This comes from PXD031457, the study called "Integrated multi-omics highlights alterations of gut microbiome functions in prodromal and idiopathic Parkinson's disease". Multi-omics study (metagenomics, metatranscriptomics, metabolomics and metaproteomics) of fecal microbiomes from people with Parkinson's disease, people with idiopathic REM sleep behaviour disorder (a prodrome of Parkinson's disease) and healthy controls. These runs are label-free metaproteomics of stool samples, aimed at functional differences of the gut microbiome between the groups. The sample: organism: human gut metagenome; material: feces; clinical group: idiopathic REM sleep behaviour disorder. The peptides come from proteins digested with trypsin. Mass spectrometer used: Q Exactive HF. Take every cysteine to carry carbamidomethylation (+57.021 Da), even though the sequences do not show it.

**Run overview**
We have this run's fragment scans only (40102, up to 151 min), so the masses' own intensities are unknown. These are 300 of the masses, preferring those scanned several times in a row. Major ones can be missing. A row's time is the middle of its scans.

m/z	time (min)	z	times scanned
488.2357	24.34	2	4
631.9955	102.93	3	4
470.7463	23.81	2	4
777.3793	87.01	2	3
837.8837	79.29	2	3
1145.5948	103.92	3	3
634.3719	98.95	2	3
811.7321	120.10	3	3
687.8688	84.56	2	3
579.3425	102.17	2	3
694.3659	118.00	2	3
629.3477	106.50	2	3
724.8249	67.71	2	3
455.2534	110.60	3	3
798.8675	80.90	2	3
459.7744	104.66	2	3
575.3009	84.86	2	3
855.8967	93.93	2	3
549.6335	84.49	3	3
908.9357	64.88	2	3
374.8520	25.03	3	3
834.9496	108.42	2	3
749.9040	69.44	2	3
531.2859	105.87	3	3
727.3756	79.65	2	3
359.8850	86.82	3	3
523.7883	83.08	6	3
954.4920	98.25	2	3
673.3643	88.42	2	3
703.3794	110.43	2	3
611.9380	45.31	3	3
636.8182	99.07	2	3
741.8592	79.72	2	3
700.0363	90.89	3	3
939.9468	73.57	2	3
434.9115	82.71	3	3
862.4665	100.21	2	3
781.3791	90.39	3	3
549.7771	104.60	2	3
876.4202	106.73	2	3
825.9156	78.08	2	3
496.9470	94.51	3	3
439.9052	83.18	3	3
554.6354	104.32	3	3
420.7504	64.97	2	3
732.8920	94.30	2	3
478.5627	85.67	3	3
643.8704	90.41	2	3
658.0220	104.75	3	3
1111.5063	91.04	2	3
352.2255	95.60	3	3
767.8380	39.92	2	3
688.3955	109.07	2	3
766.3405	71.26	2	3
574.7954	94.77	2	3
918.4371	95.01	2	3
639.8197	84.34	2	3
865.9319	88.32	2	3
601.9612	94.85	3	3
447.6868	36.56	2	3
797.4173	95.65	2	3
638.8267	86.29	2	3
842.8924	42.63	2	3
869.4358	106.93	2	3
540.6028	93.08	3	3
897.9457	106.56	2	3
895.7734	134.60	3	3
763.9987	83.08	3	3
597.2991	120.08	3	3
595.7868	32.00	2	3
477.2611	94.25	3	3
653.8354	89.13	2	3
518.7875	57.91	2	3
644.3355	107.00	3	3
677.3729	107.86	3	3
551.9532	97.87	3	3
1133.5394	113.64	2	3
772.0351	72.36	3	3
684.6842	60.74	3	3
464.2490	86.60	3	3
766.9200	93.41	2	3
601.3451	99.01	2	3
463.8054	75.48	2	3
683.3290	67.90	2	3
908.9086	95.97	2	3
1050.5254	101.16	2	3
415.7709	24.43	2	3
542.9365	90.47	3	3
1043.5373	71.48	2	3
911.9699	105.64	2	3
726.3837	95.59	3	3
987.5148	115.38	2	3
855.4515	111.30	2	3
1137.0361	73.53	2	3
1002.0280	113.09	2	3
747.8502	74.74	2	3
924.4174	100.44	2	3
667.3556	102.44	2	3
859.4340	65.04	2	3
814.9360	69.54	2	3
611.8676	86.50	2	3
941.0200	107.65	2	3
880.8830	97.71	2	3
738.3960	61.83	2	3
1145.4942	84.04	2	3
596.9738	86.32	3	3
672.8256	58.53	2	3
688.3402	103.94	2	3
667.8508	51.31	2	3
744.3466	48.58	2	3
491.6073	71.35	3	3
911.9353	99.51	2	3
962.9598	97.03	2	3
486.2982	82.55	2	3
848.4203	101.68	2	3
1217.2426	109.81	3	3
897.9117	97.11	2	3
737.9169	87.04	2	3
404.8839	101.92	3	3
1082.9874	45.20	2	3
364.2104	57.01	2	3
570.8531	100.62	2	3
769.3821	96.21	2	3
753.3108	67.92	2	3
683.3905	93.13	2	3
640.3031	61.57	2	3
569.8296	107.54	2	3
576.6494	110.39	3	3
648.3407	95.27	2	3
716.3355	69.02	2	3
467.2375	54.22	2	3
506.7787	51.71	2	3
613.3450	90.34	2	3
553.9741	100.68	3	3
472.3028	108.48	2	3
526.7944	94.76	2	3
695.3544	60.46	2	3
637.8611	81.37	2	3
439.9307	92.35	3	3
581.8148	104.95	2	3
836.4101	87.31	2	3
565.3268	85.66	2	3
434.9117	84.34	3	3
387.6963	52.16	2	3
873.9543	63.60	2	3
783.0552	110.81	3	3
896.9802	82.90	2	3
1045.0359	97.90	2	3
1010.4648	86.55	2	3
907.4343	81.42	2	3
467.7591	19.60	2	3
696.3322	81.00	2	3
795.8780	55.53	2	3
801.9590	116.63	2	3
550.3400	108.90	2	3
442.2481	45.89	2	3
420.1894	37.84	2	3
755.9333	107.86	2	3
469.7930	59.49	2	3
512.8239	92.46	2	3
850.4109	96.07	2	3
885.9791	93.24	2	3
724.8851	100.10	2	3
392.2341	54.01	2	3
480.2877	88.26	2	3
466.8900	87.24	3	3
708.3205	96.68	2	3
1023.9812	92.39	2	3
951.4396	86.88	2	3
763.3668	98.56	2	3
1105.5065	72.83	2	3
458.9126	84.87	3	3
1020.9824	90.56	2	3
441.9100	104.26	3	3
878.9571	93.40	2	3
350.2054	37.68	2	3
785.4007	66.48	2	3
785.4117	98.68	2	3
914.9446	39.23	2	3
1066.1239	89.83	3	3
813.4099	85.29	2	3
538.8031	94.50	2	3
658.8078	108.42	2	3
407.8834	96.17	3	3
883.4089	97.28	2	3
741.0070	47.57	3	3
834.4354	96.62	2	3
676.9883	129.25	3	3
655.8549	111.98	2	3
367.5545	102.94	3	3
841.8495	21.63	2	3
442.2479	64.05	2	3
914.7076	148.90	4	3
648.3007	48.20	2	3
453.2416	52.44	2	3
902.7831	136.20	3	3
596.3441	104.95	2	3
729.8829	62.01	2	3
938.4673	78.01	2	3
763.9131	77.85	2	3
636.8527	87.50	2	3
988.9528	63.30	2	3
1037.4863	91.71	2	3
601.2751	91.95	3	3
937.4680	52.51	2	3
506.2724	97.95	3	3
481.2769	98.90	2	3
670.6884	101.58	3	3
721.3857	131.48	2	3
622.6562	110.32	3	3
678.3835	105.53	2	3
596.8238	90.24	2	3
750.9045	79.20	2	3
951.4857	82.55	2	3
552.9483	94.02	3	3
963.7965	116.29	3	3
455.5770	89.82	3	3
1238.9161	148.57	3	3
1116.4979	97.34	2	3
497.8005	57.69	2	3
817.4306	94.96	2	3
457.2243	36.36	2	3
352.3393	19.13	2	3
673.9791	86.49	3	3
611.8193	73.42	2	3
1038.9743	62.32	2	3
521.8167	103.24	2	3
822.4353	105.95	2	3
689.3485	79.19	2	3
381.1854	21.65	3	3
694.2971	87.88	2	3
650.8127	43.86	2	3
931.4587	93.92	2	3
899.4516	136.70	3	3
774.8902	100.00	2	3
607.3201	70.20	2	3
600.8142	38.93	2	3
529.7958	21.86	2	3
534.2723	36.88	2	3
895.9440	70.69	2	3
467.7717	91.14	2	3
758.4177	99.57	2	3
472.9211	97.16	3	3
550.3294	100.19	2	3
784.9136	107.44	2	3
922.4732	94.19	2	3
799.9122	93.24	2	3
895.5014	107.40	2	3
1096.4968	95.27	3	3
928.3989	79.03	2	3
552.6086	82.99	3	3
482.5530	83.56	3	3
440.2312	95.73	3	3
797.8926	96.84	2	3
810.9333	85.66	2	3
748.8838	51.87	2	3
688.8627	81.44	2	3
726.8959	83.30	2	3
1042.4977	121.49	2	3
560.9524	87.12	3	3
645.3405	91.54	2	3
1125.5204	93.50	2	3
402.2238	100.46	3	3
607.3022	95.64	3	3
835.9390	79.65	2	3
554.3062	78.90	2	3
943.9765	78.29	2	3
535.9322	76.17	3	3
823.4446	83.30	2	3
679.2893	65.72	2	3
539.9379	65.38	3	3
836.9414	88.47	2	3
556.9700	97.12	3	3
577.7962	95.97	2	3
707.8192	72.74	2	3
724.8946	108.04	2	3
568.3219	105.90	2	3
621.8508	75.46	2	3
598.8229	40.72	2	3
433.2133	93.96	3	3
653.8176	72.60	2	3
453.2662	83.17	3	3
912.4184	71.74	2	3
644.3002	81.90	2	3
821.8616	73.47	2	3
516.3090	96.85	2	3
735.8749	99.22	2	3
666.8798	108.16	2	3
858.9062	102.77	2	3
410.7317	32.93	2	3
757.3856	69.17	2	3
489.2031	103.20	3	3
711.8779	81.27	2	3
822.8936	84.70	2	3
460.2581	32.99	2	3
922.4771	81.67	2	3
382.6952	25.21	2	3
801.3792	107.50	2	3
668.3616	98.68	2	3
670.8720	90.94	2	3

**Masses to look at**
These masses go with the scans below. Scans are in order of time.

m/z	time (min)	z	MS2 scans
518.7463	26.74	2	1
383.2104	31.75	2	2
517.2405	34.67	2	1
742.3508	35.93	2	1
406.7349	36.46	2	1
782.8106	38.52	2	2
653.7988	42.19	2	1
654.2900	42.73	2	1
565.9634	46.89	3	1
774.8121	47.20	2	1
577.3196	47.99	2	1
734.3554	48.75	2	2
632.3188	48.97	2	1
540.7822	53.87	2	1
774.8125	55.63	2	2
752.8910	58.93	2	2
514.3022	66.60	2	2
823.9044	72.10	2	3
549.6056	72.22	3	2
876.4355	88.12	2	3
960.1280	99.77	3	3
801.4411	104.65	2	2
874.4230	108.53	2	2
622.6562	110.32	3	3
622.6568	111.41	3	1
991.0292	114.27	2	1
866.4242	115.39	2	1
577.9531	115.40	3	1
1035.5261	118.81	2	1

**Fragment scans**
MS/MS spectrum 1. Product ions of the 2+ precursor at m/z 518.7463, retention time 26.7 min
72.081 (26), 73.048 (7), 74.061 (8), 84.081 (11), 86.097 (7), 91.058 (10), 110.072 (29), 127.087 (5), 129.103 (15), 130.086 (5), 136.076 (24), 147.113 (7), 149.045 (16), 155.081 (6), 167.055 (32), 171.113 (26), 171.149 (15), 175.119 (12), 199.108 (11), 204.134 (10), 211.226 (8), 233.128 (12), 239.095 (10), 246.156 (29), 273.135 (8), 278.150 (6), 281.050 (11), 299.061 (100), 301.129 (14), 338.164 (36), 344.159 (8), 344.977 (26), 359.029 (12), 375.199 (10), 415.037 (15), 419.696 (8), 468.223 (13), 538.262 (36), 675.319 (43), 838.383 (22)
Candidates:
1. TPYHYEAR (99%)
Ion assignments: {"74.061": "a1", "110.072": "imm. H", "136.076": "imm. Y", "171.113": "a2", "175.119": "y1", "199.108": "b2", "246.156": "y2", "273.135": "int. YH-CO", "301.129": "int. YH", "338.164": "y5^2", "344.159": "b3-H2O", "375.199": "y3", "419.696": "y6^2", "468.223": "y7^2", "538.262": "y4", "675.319": "y5", "838.383": "y6"}

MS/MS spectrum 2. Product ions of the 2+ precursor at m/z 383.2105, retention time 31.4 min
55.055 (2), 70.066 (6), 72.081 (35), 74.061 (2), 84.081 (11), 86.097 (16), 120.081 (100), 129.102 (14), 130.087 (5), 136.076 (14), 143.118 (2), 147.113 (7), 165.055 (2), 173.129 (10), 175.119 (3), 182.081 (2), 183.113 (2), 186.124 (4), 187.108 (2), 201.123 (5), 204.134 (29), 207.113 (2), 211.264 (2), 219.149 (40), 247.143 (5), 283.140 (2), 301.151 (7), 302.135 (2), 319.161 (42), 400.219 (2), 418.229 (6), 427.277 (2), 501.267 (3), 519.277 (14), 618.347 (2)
Candidates:
1. FVTVN[+0.9840]GK (99%)
Ion assignments: {"72.081": "imm. V", "74.061": "imm. T", "84.081": "imm. K-NH3", "120.081": "imm. F", "129.102": "y1-H2O", "130.087": "y1-NH3", "147.113": "y1", "173.129": "int. VT-CO", "183.113": "int. VT-H2O", "186.124": "y2-H2O", "187.108": "y2-NH3", "201.123": "int. VT", "204.134": "y2", "219.149": "a2", "247.143": "b2", "301.151": "y3-H2O", "302.135": "y3-NH3", "319.161": "y3", "400.219": "y4-H2O", "418.229": "y4", "501.267": "y5-H2O", "519.277": "y5", "618.347": "y6"}

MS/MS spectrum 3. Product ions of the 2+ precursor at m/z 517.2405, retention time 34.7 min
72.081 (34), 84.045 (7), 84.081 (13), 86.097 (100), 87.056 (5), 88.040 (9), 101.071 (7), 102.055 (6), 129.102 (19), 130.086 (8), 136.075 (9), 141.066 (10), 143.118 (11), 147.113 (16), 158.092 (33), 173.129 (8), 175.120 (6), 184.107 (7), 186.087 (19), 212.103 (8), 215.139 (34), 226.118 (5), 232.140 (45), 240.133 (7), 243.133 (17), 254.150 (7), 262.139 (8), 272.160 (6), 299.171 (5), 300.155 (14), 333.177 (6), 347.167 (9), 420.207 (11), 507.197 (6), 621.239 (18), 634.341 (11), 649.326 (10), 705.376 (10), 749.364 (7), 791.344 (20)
Candidates:
1. LEGINCN[+0.9840]GR (99%)
Ion assignments: {"84.045": "imm. E-H2O", "86.097": "imm. L/I", "87.056": "imm. N", "102.055": "imm. E", "158.092": "y1-NH3", "175.120": "y1", "215.139": "a2", "232.140": "y2", "243.133": "b2", "272.160": "a3", "300.155": "b3", "347.167": "y3", "507.197": "y4", "621.239": "y5", "791.344": "y7"}

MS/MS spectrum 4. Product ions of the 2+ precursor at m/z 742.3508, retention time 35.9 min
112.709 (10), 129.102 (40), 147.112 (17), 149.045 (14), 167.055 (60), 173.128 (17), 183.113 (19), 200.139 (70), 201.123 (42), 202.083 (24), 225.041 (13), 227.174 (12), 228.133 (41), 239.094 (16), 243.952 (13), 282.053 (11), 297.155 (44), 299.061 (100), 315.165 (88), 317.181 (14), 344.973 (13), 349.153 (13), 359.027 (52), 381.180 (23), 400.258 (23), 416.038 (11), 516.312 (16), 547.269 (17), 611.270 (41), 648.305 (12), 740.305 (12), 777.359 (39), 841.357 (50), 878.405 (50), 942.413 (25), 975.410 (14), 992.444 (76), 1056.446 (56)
Candidates:
1. LSNLNTTETESM[+15.9949]K (99%)
Ion assignments: {"129.102": "y1-H2O", "147.112": "y1", "173.128": "a2", "183.113": "b2-H2O", "201.123": "b2", "297.155": "b3-H2O", "315.165": "b3", "317.181": "y3-CH4SO", "381.180": "y3", "547.269": "y5-CH4SO", "611.270": "y5", "740.305": "y6", "777.359": "y7-CH4SO", "841.357": "y7", "878.405": "y8-CH4SO", "942.413": "y8", "992.444": "y9-CH4SO", "1056.446": "y9"}

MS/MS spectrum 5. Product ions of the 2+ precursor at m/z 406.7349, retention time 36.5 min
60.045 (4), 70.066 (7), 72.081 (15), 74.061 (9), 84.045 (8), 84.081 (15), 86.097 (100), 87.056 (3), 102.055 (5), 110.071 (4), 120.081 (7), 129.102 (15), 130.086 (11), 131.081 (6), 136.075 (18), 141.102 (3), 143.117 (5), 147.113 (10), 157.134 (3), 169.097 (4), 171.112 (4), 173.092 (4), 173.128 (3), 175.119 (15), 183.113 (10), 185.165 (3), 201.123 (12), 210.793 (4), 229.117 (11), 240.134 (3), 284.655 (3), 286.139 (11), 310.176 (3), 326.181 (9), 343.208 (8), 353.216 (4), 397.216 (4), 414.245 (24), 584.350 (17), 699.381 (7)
Candidates:
1. LDGIAPAR (98%)
Ion assignments: {"70.066": "imm. P", "86.097": "imm. L/I", "141.102": "int. AP-CO", "143.117": "int. GI-CO", "169.097": "int. AP", "171.112": "int. GI", "175.119": "y1", "201.123": "a2", "229.117": "b2", "240.134": "int. APA", "286.139": "b3", "326.181": "y3-NH3", "343.208": "y3", "353.216": "int. IAPA", "397.216": "y4-NH3", "414.245": "y4", "584.350": "y6", "699.381": "y7"}

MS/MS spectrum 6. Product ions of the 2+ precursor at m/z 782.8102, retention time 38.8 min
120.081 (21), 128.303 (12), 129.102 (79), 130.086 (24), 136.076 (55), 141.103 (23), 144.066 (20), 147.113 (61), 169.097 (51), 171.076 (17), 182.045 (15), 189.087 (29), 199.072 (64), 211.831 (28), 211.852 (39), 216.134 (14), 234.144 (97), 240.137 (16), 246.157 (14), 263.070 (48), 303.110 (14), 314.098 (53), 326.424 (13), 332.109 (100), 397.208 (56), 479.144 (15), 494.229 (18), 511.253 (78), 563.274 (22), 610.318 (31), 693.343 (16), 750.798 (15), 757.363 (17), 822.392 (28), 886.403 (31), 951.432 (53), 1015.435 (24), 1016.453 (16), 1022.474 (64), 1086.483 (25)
Candidates:
1. DTDM[+15.9949]AEEM[+15.9949]VNYSK (99%)
Ion assignments: {"129.102": "y1-H2O", "130.086": "y1-NH3", "136.076": "imm. Y", "147.113": "y1", "189.087": "a2", "199.072": "b2-H2O", "216.134": "y2-H2O", "234.144": "y2", "263.070": "int. DM[+15.9949]", "314.098": "b3-H2O", "332.109": "b3", "397.208": "y3", "479.144": "b4", "494.229": "y4-NH3", "511.253": "y4", "610.318": "y5", "757.363": "y6", "886.403": "y7", "1015.435": "y8", "1022.474": "y9-CH4SO", "1086.483": "y9"}

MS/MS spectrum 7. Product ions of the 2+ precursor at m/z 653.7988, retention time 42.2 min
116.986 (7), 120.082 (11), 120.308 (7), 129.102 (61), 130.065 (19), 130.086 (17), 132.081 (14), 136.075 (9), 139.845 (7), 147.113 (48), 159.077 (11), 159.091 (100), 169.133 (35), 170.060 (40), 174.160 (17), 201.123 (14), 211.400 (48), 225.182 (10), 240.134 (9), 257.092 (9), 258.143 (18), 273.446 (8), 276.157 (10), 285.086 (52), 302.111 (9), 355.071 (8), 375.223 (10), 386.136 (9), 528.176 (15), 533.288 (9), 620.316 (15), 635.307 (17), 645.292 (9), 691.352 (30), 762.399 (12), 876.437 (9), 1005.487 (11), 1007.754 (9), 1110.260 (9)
Candidates:
1. WDENAASGTVEK (99%)
Ion assignments: {"129.102": "y1-H2O", "130.086": "y1-NH3", "147.113": "y1", "159.077": "int. AS", "159.091": "imm. W", "201.123": "int. TV", "258.143": "y2-H2O", "276.157": "y2", "302.111": "b2", "375.223": "y3", "528.176": "b4-NH3", "533.288": "y5", "620.316": "y6", "645.292": "prec-NH3^2", "691.352": "y7", "762.399": "y8", "876.437": "y9", "1005.487": "y10"}

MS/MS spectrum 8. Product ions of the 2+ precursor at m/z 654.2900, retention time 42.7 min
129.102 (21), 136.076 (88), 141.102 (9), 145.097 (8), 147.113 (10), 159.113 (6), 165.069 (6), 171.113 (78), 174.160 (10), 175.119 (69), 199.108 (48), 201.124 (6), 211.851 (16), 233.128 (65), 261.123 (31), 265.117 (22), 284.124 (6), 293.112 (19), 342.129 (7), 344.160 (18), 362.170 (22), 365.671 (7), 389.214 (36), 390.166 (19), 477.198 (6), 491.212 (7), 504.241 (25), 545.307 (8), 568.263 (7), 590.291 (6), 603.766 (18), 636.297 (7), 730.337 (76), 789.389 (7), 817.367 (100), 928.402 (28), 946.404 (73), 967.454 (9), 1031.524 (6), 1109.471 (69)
Candidates:
1. TPYESPEDVDR (99%)
Ion assignments: {"136.076": "imm. Y", "171.113": "a2", "175.119": "y1", "199.108": "b2", "233.128": "int. PY-CO", "261.123": "int. PY", "265.117": "int. YE-CO", "293.112": "int. YE", "342.129": "int. PED", "344.160": "b3-H2O", "362.170": "b3", "365.671": "y6^2", "389.214": "y3", "390.166": "int. PYE", "477.198": "int. PYES", "491.212": "b4", "504.241": "y4", "603.766": "y10^2", "730.337": "y6", "817.367": "y7", "928.402": "y8-H2O", "946.404": "y8", "1109.471": "y9"}

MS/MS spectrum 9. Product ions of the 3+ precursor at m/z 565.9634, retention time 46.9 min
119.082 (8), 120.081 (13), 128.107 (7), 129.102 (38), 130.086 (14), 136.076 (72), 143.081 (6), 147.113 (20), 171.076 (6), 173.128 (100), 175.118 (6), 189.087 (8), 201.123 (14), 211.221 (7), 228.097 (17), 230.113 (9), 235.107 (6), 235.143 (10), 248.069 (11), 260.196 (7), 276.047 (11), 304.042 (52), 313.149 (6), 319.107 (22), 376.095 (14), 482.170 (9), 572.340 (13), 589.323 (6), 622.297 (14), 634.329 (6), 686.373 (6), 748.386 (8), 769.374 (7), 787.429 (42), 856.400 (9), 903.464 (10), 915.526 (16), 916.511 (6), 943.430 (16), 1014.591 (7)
Candidates:
1. TVSCAYVKPTQSGGIK (90%)
Ion assignments: {"129.102": "y1-H2O", "130.086": "y1-NH3", "136.076": "imm. Y", "147.113": "y1", "173.128": "a2", "201.123": "b2", "230.113": "int. TQ", "235.107": "int. AY", "248.069": "int. SC", "260.196": "y2", "319.107": "int. SCA", "482.170": "int. SCAY", "748.386": "y14^2", "787.429": "y8", "915.526": "y9", "1014.591": "y10"}

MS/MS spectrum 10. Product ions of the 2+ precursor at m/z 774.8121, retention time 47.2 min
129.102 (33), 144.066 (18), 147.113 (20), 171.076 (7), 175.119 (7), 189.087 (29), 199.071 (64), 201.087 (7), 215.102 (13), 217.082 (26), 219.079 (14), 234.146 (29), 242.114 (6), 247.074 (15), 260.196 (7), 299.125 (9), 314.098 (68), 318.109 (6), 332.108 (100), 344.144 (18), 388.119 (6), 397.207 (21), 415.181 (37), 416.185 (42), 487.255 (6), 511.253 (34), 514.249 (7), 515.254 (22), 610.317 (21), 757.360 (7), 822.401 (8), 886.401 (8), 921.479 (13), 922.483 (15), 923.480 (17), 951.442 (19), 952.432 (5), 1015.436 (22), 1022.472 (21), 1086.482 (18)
Relative to scan 6, the neutral mass is about 16.00 Da lighter. The peaks in common include scan 6's y2, y3, y4, y5, y6, y7, y8 and y9.
Candidates:
1. DTDMAEEM[+15.9949]VNYSK (99%)
Ion assignments: {"129.102": "y1-H2O", "147.113": "y1", "189.087": "a2", "199.071": "b2-H2O", "201.087": "int. AE", "217.082": "b2", "219.079": "int. DM-CO", "234.146": "y2", "247.074": "int. DM", "314.098": "b3-H2O", "318.109": "int. DMA", "332.108": "b3", "397.207": "y3", "511.253": "y4", "610.317": "y5", "757.360": "y6", "822.401": "y7-CH4SO", "886.401": "y7", "951.442": "y8-CH4SO", "1015.436": "y8", "1022.472": "y9-CH4SO", "1086.482": "y9"}

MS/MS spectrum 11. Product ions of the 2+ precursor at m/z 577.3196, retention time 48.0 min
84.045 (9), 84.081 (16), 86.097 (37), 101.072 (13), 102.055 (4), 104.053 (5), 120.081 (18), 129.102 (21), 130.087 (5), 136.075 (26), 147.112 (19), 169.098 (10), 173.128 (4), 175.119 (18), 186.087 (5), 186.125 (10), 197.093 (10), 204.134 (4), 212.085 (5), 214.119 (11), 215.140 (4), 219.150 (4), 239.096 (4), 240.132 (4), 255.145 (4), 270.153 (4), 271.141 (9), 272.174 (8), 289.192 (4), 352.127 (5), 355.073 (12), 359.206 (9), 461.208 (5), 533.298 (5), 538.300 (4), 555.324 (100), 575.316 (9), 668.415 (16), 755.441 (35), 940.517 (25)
Candidates:
1. VNGQSLPVSPR (99%)
Ion assignments: {"84.045": "imm. Q-NH3", "86.097": "imm. L/I", "101.072": "imm. Q", "175.119": "y1", "186.087": "int. GQ", "186.125": "a2", "197.093": "b2-NH3", "214.119": "b2", "255.145": "y2-NH3", "271.141": "b3", "272.174": "y2", "359.206": "y3", "538.300": "y5-NH3", "555.324": "y5", "668.415": "y6", "755.441": "y7", "940.517": "y9"}

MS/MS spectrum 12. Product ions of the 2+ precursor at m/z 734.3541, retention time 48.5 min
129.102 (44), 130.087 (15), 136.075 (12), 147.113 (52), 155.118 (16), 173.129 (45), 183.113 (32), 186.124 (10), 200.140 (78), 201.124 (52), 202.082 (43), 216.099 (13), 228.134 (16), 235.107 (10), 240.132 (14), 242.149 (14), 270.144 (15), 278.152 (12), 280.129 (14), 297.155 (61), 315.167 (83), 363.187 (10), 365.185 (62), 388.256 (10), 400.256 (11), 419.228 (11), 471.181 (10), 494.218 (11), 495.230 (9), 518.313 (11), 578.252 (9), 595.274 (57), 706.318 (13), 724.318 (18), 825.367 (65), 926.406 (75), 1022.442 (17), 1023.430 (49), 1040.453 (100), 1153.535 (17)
Relative to scan 4, the neutral mass is about 15.99 Da lighter. Shared peaks include scan 4's b2, b3 and y1. Shifted by that mass: that scan's y3 to 365.185, y5 to 595.274, y6 to 724.318, y7 to 825.367, y8 to 926.406.
Candidates:
1. LSNLNTTETESMK (99%)
Ion assignments: {"129.102": "y1-H2O", "130.087": "y1-NH3", "147.113": "y1", "173.129": "a2", "183.113": "b2-H2O", "200.140": "int. NL-CO", "201.124": "b2", "202.082": "int. SN", "216.099": "int. NT", "228.134": "int. NL", "278.152": "y2", "297.155": "b3-H2O", "315.167": "b3", "365.185": "y3", "494.218": "y4", "578.252": "y5-NH3", "595.274": "y5", "706.318": "y6-H2O", "724.318": "y6", "825.367": "y7", "926.406": "y8", "1022.442": "y9-H2O", "1023.430": "y9-NH3", "1040.453": "y9", "1153.535": "y10"}

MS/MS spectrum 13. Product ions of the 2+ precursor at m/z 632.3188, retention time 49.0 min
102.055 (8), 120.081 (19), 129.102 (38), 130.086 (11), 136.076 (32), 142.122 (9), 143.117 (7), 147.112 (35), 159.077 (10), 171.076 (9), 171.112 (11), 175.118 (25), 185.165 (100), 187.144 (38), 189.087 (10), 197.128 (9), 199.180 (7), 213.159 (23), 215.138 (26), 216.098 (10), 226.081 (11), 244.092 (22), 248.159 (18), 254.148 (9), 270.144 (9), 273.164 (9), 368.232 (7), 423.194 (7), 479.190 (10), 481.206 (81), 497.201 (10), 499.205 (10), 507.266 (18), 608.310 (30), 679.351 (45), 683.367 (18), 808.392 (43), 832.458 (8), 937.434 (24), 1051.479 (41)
Candidates:
1. LVNEEATGQFR (99%)
Ion assignments: {"102.055": "imm. E", "120.081": "imm. F", "159.077": "int. TG", "175.118": "y1", "185.165": "a2", "213.159": "b2", "216.098": "int. NE-CO", "226.081": "int. NE-H2O", "244.092": "int. NE", "507.266": "y4", "608.310": "y5", "679.351": "y6", "808.392": "y7", "937.434": "y8", "1051.479": "y9"}

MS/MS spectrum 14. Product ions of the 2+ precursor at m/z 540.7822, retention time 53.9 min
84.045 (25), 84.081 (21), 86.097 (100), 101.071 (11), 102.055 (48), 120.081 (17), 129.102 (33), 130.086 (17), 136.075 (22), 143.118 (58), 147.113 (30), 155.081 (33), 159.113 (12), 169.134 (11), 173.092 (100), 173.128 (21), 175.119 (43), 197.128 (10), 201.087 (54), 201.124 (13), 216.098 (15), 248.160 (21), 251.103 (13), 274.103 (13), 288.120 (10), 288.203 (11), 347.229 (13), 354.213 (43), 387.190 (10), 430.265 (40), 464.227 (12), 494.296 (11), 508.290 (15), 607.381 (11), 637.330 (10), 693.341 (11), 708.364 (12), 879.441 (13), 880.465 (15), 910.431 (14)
Candidates:
1. AESGELFVTK (99%)
Ion assignments: {"84.045": "imm. E-H2O", "84.081": "imm. K-NH3", "86.097": "imm. L/I", "102.055": "imm. E", "120.081": "imm. F", "129.102": "y1-H2O", "130.086": "y1-NH3", "147.113": "y1", "173.092": "a2", "173.128": "int. VT-CO", "201.087": "b2", "201.124": "int. VT", "248.160": "y2", "274.103": "int. ESG", "288.120": "b3", "347.229": "y3", "387.190": "int. SGEL", "494.296": "y4", "607.381": "y5"}

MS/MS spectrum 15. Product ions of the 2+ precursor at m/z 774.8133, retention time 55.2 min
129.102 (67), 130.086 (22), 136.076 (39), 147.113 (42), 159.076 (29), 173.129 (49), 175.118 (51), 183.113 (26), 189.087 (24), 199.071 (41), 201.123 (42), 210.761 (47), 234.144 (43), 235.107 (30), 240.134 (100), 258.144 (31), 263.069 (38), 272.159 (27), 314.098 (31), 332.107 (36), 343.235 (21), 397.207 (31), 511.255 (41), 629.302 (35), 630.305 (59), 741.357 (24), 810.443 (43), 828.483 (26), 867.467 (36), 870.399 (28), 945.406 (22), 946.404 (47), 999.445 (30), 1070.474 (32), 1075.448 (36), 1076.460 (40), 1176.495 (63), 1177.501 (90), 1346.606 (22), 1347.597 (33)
The same precursor as scan 10, but 8 min later. A modification may sit on another residue here, which would move the fragments between the two sites. Recurring here: that scan's b3, y1, y2, y3 and y4.
Candidates:
1. DTDM[+15.9949]AEEMVNYSK (99%)
Ion assignments: {"129.102": "y1-H2O", "130.086": "y1-NH3", "136.076": "imm. Y", "147.113": "y1", "189.087": "a2", "199.071": "b2-H2O", "234.144": "y2", "314.098": "b3-H2O", "332.107": "b3", "397.207": "y3", "511.255": "y4", "741.357": "y6", "870.399": "y7", "999.445": "y8", "1070.474": "y9"}

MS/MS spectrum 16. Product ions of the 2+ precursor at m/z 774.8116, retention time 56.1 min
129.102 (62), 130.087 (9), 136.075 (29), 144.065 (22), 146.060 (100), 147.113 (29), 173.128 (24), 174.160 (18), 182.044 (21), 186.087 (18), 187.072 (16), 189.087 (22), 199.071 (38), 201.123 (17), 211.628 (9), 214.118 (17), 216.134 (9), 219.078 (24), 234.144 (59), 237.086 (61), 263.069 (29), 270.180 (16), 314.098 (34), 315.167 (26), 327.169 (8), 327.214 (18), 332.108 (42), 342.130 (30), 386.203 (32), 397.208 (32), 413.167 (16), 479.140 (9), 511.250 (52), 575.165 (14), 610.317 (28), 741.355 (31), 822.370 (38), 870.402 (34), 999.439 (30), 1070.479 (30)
Same precursor as scan 10, but 9 min later. A modification may sit on another residue here, which would move the fragments between the two sites. Recurring here: that scan's b3, y1, y2, y3, y4 and y5.
Candidates:
1. DTDM[+15.9949]AEEMVNYSK (99%)
Ion assignments: {"129.102": "y1-H2O", "130.087": "y1-NH3", "136.075": "imm. Y", "147.113": "y1", "189.087": "a2", "199.071": "b2-H2O", "214.118": "int. VN", "216.134": "y2-H2O", "219.078": "int. M[+15.9949]A", "234.144": "y2", "263.069": "int. DM[+15.9949]", "314.098": "b3-H2O", "332.108": "b3", "397.208": "y3", "479.140": "b4", "511.250": "y4", "610.317": "y5", "741.355": "y6", "870.402": "y7", "999.439": "y8", "1070.479": "y9"}

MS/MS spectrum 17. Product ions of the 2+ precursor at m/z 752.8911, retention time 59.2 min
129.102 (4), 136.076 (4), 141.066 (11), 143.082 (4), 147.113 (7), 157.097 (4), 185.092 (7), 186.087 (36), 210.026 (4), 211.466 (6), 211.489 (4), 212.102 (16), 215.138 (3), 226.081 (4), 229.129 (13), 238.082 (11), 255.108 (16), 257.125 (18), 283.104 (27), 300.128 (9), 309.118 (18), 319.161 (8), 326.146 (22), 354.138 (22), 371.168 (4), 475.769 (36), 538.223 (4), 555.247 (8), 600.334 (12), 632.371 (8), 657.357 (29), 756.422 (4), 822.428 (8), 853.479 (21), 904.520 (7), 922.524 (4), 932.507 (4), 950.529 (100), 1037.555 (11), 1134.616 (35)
Candidates:
1. GGAANPSPPVGPALGS[+27.9949]K (90%)
Ion assignments: {"129.102": "y1-H2O", "143.082": "int. AA", "147.113": "y1", "157.097": "int. VG", "185.092": "int. PS", "186.087": "b3", "212.102": "int. NP", "229.129": "a4", "257.125": "b4", "319.161": "y3", "354.138": "b5-NH3", "371.168": "b5", "475.769": "y10^2", "538.223": "b7-NH3", "555.247": "b7", "600.334": "y6", "657.357": "y7", "756.422": "y8", "853.479": "y9", "950.529": "y10", "1037.555": "y11", "1134.616": "y12"}

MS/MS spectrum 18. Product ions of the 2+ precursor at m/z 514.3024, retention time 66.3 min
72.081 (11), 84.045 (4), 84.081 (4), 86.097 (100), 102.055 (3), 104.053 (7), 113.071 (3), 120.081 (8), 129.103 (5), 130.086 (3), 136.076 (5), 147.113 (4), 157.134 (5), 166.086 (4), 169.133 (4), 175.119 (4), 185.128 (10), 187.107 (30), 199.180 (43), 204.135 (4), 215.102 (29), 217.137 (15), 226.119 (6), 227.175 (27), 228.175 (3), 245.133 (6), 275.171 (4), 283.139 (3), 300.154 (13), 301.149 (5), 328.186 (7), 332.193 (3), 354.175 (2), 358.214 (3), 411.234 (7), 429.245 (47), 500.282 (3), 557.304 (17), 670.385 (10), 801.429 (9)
Candidates:
1. IIMLGAPGAGK (99%)
Ion assignments: {"84.081": "imm. K-NH3", "86.097": "imm. L/I", "104.053": "imm. M", "129.103": "y1-H2O", "130.086": "y1-NH3", "147.113": "y1", "187.107": "y2-NH3", "199.180": "a2", "204.135": "y2", "217.137": "int. IM-CO", "226.119": "int. GAP", "227.175": "b2", "245.133": "int. IM", "275.171": "y3", "283.139": "int. GAPG", "332.193": "y4", "358.214": "b3", "429.245": "y5", "500.282": "y6", "557.304": "y7", "670.385": "y8", "801.429": "y9"}

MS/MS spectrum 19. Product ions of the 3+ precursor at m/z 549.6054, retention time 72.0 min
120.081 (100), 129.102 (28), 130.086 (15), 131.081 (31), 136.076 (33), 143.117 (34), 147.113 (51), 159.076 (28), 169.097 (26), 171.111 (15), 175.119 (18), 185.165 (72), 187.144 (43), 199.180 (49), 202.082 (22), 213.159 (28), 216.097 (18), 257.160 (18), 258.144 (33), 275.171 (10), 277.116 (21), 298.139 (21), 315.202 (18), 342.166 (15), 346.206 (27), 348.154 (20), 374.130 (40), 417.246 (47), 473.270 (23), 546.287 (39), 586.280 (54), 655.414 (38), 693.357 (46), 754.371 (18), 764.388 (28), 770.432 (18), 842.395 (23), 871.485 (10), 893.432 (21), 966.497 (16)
Candidates:
1. IVNSGDPAEAFEAAQK (99%)
Ion assignments: {"120.081": "imm. F", "129.102": "y1-H2O", "130.086": "y1-NH3", "147.113": "y1", "169.097": "int. PA", "185.165": "a2", "202.082": "int. NS", "213.159": "b2", "257.160": "y2-H2O", "258.144": "y2-NH3", "275.171": "y2", "277.116": "int. FE", "298.139": "int. PAE", "346.206": "y3", "348.154": "int. EAF", "374.130": "int. NSGD", "417.246": "y4", "546.287": "y5", "586.280": "b6", "693.357": "y6", "754.371": "b8", "764.388": "y7", "893.432": "y8"}

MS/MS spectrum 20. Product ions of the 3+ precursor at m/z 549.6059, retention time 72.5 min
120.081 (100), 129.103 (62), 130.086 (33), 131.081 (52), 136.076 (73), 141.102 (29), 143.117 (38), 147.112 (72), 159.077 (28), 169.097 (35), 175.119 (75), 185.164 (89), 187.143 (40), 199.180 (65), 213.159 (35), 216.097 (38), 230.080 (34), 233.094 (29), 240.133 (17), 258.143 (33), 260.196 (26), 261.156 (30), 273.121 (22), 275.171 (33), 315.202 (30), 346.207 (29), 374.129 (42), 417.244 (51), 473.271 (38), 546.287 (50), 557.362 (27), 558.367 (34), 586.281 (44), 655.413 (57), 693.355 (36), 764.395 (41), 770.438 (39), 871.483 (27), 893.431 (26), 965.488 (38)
The same precursor as scan 19. The peaks in common include that scan's y1, y2, y3, y4, y5, y6, y7 and y8.
Candidates:
1. IVNSGDPAEAFEAAQK (99%)
Ion assignments: {"120.081": "imm. F", "129.103": "y1-H2O", "130.086": "y1-NH3", "147.112": "y1", "185.164": "a2", "213.159": "b2", "258.143": "y2-NH3", "275.171": "y2", "346.207": "y3", "374.129": "int. NSGD", "417.244": "y4", "546.287": "y5", "586.281": "b6", "693.355": "y6", "764.395": "y7", "893.431": "y8"}

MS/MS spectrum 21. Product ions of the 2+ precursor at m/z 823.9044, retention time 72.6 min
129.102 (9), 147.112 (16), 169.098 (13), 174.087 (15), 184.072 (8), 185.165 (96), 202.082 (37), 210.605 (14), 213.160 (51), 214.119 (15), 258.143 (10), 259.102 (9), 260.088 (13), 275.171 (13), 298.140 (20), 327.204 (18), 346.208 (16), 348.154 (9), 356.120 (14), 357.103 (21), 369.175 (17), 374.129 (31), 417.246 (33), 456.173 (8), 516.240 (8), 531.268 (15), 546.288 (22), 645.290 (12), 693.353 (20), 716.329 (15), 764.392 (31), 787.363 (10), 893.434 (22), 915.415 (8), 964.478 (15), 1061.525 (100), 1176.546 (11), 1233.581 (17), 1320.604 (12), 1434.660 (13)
Same neutral mass as scan 19, in a different charge state. The peaks in common include scan 19's y1, y2, y3, y4, y5, y6, y7 and y8.
Candidates:
1. IVNSGDPAEAFEAAQK (99%)
Ion assignments: {"129.102": "y1-H2O", "147.112": "y1", "169.098": "int. PA", "174.087": "int. NS-CO", "184.072": "int. NS-H2O", "185.165": "a2", "202.082": "int. NS", "213.160": "b2", "214.119": "int. VN", "258.143": "y2-NH3", "259.102": "int. NSG", "260.088": "int. SGD", "275.171": "y2", "298.140": "int. PAE", "327.204": "b3", "346.208": "y3", "348.154": "int. EAF", "369.175": "int. PAEA", "374.129": "int. NSGD", "417.246": "y4", "531.268": "y10^2", "546.288": "y5", "645.290": "int. PAEAFE", "693.353": "y6", "764.392": "y7", "893.434": "y8", "964.478": "y9", "1061.525": "y10", "1176.546": "y11", "1233.581": "y12", "1320.604": "y13", "1434.660": "y14"}

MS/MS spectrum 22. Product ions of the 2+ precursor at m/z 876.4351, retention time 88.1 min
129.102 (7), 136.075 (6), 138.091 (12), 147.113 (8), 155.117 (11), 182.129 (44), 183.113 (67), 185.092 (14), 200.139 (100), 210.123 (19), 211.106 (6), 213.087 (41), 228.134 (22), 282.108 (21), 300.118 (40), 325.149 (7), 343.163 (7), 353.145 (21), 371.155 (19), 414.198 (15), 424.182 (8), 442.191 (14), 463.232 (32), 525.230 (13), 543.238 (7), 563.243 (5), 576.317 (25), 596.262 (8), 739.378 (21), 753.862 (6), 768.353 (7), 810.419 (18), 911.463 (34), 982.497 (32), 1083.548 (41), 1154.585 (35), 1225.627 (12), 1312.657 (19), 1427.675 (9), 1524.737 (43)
Candidates:
1. QVPDSAATATAYLCGVK (99%)
Ion assignments: {"129.102": "y1-H2O", "136.075": "imm. Y", "147.113": "y1", "185.092": "int. PD-CO", "200.139": "a2", "210.123": "b2-H2O", "211.106": "b2-NH3", "213.087": "int. PD", "228.134": "b2", "282.108": "int. PDS-H2O", "300.118": "int. PDS", "371.155": "int. PDSA", "442.191": "int. PDSAA", "463.232": "y4", "543.238": "int. PDSAAT", "576.317": "y5", "739.378": "y6", "753.862": "y15-H2O^2", "810.419": "y7", "911.463": "y8", "982.497": "y9", "1083.548": "y10", "1154.585": "y11", "1225.627": "y12", "1312.657": "y13", "1427.675": "y14", "1524.737": "y15"}

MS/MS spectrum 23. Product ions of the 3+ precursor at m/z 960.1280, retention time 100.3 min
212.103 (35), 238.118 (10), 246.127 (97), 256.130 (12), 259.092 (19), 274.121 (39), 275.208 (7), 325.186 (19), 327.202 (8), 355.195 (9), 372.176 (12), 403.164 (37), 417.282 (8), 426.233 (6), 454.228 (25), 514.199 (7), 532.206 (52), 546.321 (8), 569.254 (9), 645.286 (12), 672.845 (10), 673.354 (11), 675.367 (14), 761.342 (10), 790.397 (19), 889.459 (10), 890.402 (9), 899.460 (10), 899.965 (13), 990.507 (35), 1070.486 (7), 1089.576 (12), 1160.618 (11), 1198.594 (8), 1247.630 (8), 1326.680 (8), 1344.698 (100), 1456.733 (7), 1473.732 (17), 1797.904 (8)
Candidates:
1. CIEEIGTYDPNLEPSAVTVDEEAAKK (99%)
Ion assignments: {"212.103": "int. PN", "238.118": "int. PSA-H2O", "246.127": "a2", "256.130": "int. PSA", "259.092": "int. EE", "274.121": "b2", "275.208": "y2", "325.186": "int. PNL", "355.195": "int. PSAV", "372.176": "int. IEE", "403.164": "b3", "417.282": "y4", "454.228": "int. PNLE", "514.199": "b4-H2O", "532.206": "b4", "546.321": "y5", "645.286": "b5", "672.845": "y13^2", "675.367": "y6", "790.397": "y7", "889.459": "y8", "899.460": "y17^2", "899.965": "y17^2+i", "990.507": "y9", "1089.576": "y10", "1160.618": "y11", "1247.630": "y12", "1326.680": "y13-H2O", "1344.698": "y13", "1456.733": "y14-NH3", "1473.732": "y14", "1797.904": "y17"}

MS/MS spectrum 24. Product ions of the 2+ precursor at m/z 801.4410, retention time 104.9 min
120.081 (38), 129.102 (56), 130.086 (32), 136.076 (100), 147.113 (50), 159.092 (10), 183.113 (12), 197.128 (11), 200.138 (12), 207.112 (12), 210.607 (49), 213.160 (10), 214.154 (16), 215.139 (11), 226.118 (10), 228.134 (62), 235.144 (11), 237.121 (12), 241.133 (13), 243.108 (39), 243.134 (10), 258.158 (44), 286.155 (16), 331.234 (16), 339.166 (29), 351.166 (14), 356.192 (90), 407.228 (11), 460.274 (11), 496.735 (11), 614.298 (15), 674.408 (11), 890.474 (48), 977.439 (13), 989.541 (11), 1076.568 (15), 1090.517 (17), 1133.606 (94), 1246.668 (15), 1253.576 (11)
Candidates:
1. LNQIGSVSETLEAIK (99%)
Ion assignments: {"129.102": "y1-H2O", "130.086": "y1-NH3", "147.113": "y1", "197.128": "int. TL-H2O", "200.138": "a2", "215.139": "int. TL", "228.134": "b2", "243.108": "int. NQ", "243.134": "int. LE", "331.234": "y3", "339.166": "b3-NH3", "356.192": "b3", "460.274": "y4", "674.408": "y6", "890.474": "y8", "989.541": "y9", "1076.568": "y10", "1133.606": "y11", "1246.668": "y12"}

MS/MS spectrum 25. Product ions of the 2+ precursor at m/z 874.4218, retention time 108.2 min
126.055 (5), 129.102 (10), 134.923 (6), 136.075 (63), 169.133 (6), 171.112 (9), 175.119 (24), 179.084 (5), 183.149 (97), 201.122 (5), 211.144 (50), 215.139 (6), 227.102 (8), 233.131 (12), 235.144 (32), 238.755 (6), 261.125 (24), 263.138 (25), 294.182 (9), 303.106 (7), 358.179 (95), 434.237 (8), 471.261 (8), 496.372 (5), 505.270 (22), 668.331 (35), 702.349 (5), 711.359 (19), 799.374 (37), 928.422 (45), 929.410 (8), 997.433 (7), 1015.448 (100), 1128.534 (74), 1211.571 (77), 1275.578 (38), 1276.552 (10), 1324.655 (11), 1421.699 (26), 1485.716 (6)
Candidates:
1. VYPIM[+15.9949]LSEMYASATR (99%)
Ion assignments: {"136.075": "imm. Y", "175.119": "y1", "183.149": "int. PI-CO", "201.122": "int. LS", "211.144": "int. PI", "233.131": "int. YP-CO", "235.144": "a2", "261.125": "int. YP", "263.138": "b2", "358.179": "int. PIM[+15.9949]", "434.237": "y4", "471.261": "int. PIM[+15.9949]L", "505.270": "y5", "668.331": "y6", "799.374": "y7", "928.422": "y8", "997.433": "y9-H2O", "1015.448": "y9", "1128.534": "y10", "1211.571": "y11-CH4SO", "1275.578": "y11", "1324.655": "y12-CH4SO", "1421.699": "y13-CH4SO", "1485.716": "y13"}

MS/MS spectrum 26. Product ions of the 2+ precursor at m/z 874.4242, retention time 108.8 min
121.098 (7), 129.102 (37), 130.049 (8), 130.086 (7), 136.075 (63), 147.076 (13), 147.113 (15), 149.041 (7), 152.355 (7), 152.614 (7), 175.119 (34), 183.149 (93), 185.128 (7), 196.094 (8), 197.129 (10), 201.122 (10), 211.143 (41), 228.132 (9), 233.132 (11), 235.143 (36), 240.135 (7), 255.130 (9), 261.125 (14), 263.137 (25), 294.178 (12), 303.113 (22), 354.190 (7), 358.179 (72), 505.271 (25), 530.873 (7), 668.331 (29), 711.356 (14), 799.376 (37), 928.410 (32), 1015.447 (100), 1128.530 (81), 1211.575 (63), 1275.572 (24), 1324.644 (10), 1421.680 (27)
The same precursor as scan 25. Recurring here: that scan's y1, y5, y6, y7, y8, y9, y10 and y11.
Candidates:
1. VYPIM[+15.9949]LSEMYASATR (99%)
Ion assignments: {"136.075": "imm. Y", "175.119": "y1", "183.149": "int. PI-CO", "201.122": "int. LS", "211.143": "int. PI", "233.132": "int. IM[+15.9949]-CO", "235.143": "a2", "261.125": "int. IM[+15.9949]", "263.137": "b2", "358.179": "int. PIM[+15.9949]", "505.271": "y5", "668.331": "y6", "799.376": "y7", "928.410": "y8", "1015.447": "y9", "1128.530": "y10", "1211.575": "y11-CH4SO", "1275.572": "y11", "1324.644": "y12-CH4SO"}

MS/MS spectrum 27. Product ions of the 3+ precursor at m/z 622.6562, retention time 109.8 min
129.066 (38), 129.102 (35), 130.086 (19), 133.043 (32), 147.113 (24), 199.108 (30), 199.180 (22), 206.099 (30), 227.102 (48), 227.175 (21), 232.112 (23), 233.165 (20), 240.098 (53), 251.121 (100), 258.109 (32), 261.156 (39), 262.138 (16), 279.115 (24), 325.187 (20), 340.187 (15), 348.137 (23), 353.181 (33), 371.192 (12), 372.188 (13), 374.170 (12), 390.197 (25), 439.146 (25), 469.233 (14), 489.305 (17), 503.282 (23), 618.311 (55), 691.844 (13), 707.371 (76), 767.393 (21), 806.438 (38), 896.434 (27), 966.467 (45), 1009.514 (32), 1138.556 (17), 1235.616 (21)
Candidates:
1. EQIIFPEIEYDKVDK (99%)
Ion assignments: {"129.102": "y1-H2O", "130.086": "y1-NH3", "147.113": "y1", "240.098": "b2-H2O", "258.109": "b2", "262.138": "y2", "340.187": "int. PEI", "353.181": "b3-H2O", "371.192": "b3", "374.170": "int. FPE", "469.233": "int. PEIE", "489.305": "y4", "618.311": "y10^2", "691.844": "y11^2", "767.393": "y6", "896.434": "y7", "1009.514": "y8", "1138.556": "y9", "1235.616": "y10"}

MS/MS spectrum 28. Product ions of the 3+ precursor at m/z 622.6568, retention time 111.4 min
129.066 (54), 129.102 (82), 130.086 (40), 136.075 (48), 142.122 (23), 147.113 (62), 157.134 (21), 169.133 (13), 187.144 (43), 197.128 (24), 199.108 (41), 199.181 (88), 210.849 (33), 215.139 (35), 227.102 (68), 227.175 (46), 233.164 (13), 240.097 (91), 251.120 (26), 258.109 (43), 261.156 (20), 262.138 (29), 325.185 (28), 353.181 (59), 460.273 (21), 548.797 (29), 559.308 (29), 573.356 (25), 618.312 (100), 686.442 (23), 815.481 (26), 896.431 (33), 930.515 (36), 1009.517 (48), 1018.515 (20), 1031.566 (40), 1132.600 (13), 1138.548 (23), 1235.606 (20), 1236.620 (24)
The same precursor as scan 27, but 2 min later. The peaks in common include that scan's b2, y1, y2, y7, y8, y9, y10 and y10^2.
Candidates:
1. EQIIFPEIEYDKVDK (90%)
Ion assignments: {"129.102": "y1-H2O", "130.086": "y1-NH3", "136.075": "imm. Y", "147.113": "y1", "240.097": "b2-H2O", "258.109": "b2", "262.138": "y2", "353.181": "b3-H2O", "618.312": "y10^2", "896.431": "y7", "1009.517": "y8", "1138.548": "y9", "1235.606": "y10", "1236.620": "y10+i"}

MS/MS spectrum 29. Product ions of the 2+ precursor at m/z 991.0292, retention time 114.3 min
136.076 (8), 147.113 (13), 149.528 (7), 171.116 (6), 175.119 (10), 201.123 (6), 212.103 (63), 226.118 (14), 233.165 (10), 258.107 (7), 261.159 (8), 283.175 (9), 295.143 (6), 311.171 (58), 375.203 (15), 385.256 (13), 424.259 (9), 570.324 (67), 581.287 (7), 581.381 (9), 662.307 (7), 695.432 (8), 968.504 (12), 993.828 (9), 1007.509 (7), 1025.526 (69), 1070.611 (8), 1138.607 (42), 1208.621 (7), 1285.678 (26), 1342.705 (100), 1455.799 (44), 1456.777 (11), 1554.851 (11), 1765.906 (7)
Candidates:
1. NTPNVIGFLGGSENPVPLR (99%)
Ion assignments: {"175.119": "y1", "212.103": "int. PN", "233.165": "int. FL-CO", "261.159": "int. FL", "295.143": "b3-H2O", "311.171": "int. PNV", "375.203": "int. GFLG", "385.256": "y3", "581.381": "y5", "695.432": "y6", "968.504": "y9", "1007.509": "y10-H2O", "1025.526": "y10", "1138.607": "y11", "1285.678": "y12", "1342.705": "y13", "1455.799": "y14", "1554.851": "y15"}

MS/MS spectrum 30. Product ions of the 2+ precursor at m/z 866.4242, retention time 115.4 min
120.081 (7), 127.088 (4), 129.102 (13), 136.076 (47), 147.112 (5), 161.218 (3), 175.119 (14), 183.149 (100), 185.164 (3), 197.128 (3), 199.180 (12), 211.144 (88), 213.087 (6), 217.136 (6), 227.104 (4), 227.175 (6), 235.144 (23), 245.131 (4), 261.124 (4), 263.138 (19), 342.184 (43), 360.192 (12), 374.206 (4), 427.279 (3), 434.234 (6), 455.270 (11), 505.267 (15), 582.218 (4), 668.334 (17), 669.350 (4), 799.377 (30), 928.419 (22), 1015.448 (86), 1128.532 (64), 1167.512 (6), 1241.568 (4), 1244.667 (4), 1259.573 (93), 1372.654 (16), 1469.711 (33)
Compared with scan 25, the neutral mass is about 16.00 Da lighter. Shared peaks include scan 25's y1, y4, y5, y6, y7, y8, y9 and y10. Shifted by that mass: that scan's y11 to 1259.573, y13 to 1469.711.
Candidates:
1. VYPIMLSEMYASATR (99%)
Ion assignments: {"136.076": "imm. Y", "175.119": "y1", "183.149": "int. PI-CO", "211.144": "int. PI", "235.144": "a2", "245.131": "b2-H2O", "261.124": "int. YP", "263.138": "b2", "342.184": "b3-H2O", "360.192": "b3", "374.206": "int. YPI", "434.234": "y4", "455.270": "int. PIML", "505.267": "y5", "668.334": "y6", "799.377": "y7", "928.419": "y8", "1015.448": "y9", "1128.532": "y10", "1241.568": "y11-H2O", "1259.573": "y11", "1372.654": "y12", "1469.711": "y13"}

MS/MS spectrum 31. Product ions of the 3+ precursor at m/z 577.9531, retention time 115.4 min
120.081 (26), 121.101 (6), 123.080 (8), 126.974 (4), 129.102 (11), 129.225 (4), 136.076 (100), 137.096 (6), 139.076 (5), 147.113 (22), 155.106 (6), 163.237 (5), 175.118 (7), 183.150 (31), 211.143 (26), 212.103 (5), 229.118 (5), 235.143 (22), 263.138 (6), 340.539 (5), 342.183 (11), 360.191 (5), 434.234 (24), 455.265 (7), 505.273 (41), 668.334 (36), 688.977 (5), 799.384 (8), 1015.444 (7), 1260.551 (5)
The same neutral mass as scan 30, at another charge and at about the same time. Recurring here: that scan's b2, b3, y1, y4, y5, y6, y7 and y9.
Candidates:
1. VYPIMLSEMYASATR (99%)
Ion assignments: {"136.076": "imm. Y", "175.118": "y1", "183.150": "int. PI-CO", "211.143": "int. PI", "235.143": "a2", "263.138": "b2", "342.183": "b3-H2O", "360.191": "b3", "434.234": "y4", "455.265": "b4-H2O", "505.273": "y5", "668.334": "y6", "799.384": "y7", "1015.444": "y9"}

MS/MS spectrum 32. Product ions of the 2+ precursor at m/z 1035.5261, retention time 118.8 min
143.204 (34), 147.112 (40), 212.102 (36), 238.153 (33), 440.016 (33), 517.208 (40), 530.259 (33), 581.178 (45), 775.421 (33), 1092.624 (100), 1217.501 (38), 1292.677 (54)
Candidates:
1. VGMNDFIEAGFISSNQLVK selected as M+1 (85%)
Ion assignments: {"147.112": "y1", "517.208": "b5", "775.421": "y7", "1092.624": "y10", "1292.677": "y12"}

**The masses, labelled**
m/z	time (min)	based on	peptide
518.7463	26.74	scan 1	TPYHYEAR
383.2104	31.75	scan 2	FVTVN[+0.9840]GK
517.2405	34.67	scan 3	LEGINCN[+0.9840]GR
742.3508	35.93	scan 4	LSNLNTTETESM[+15.9949]K
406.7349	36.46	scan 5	LDGIAPAR
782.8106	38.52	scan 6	DTDM[+15.9949]AEEM[+15.9949]VNYSK
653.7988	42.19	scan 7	WDENAASGTVEK
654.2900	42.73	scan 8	TPYESPEDVDR
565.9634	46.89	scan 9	TVSCAYVKPTQSGGIK
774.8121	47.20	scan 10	DTDMAEEM[+15.9949]VNYSK
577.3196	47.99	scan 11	VNGQSLPVSPR
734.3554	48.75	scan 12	LSNLNTTETESMK
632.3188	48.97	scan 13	LVNEEATGQFR
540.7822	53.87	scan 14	AESGELFVTK
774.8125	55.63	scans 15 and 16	DTDM[+15.9949]AEEMVNYSK
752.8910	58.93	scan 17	GGAANPSPPVGPALGS[+27.9949]K
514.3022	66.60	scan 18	IIMLGAPGAGK
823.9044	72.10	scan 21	IVNSGDPAEAFEAAQK
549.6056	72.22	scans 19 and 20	IVNSGDPAEAFEAAQK
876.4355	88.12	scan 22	QVPDSAATATAYLCGVK
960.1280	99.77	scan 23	CIEEIGTYDPNLEPSAVTVDEEAAKK
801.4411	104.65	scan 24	LNQIGSVSETLEAIK
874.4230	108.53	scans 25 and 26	VYPIM[+15.9949]LSEMYASATR
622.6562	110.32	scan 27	EQIIFPEIEYDKVDK
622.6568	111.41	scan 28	EQIIFPEIEYDKVDK
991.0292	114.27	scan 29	NTPNVIGFLGGSENPVPLR
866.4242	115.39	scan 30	VYPIMLSEMYASATR
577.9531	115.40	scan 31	VYPIMLSEMYASATR
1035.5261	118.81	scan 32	VGMNDFIEAGFISSNQLVK selected as M+1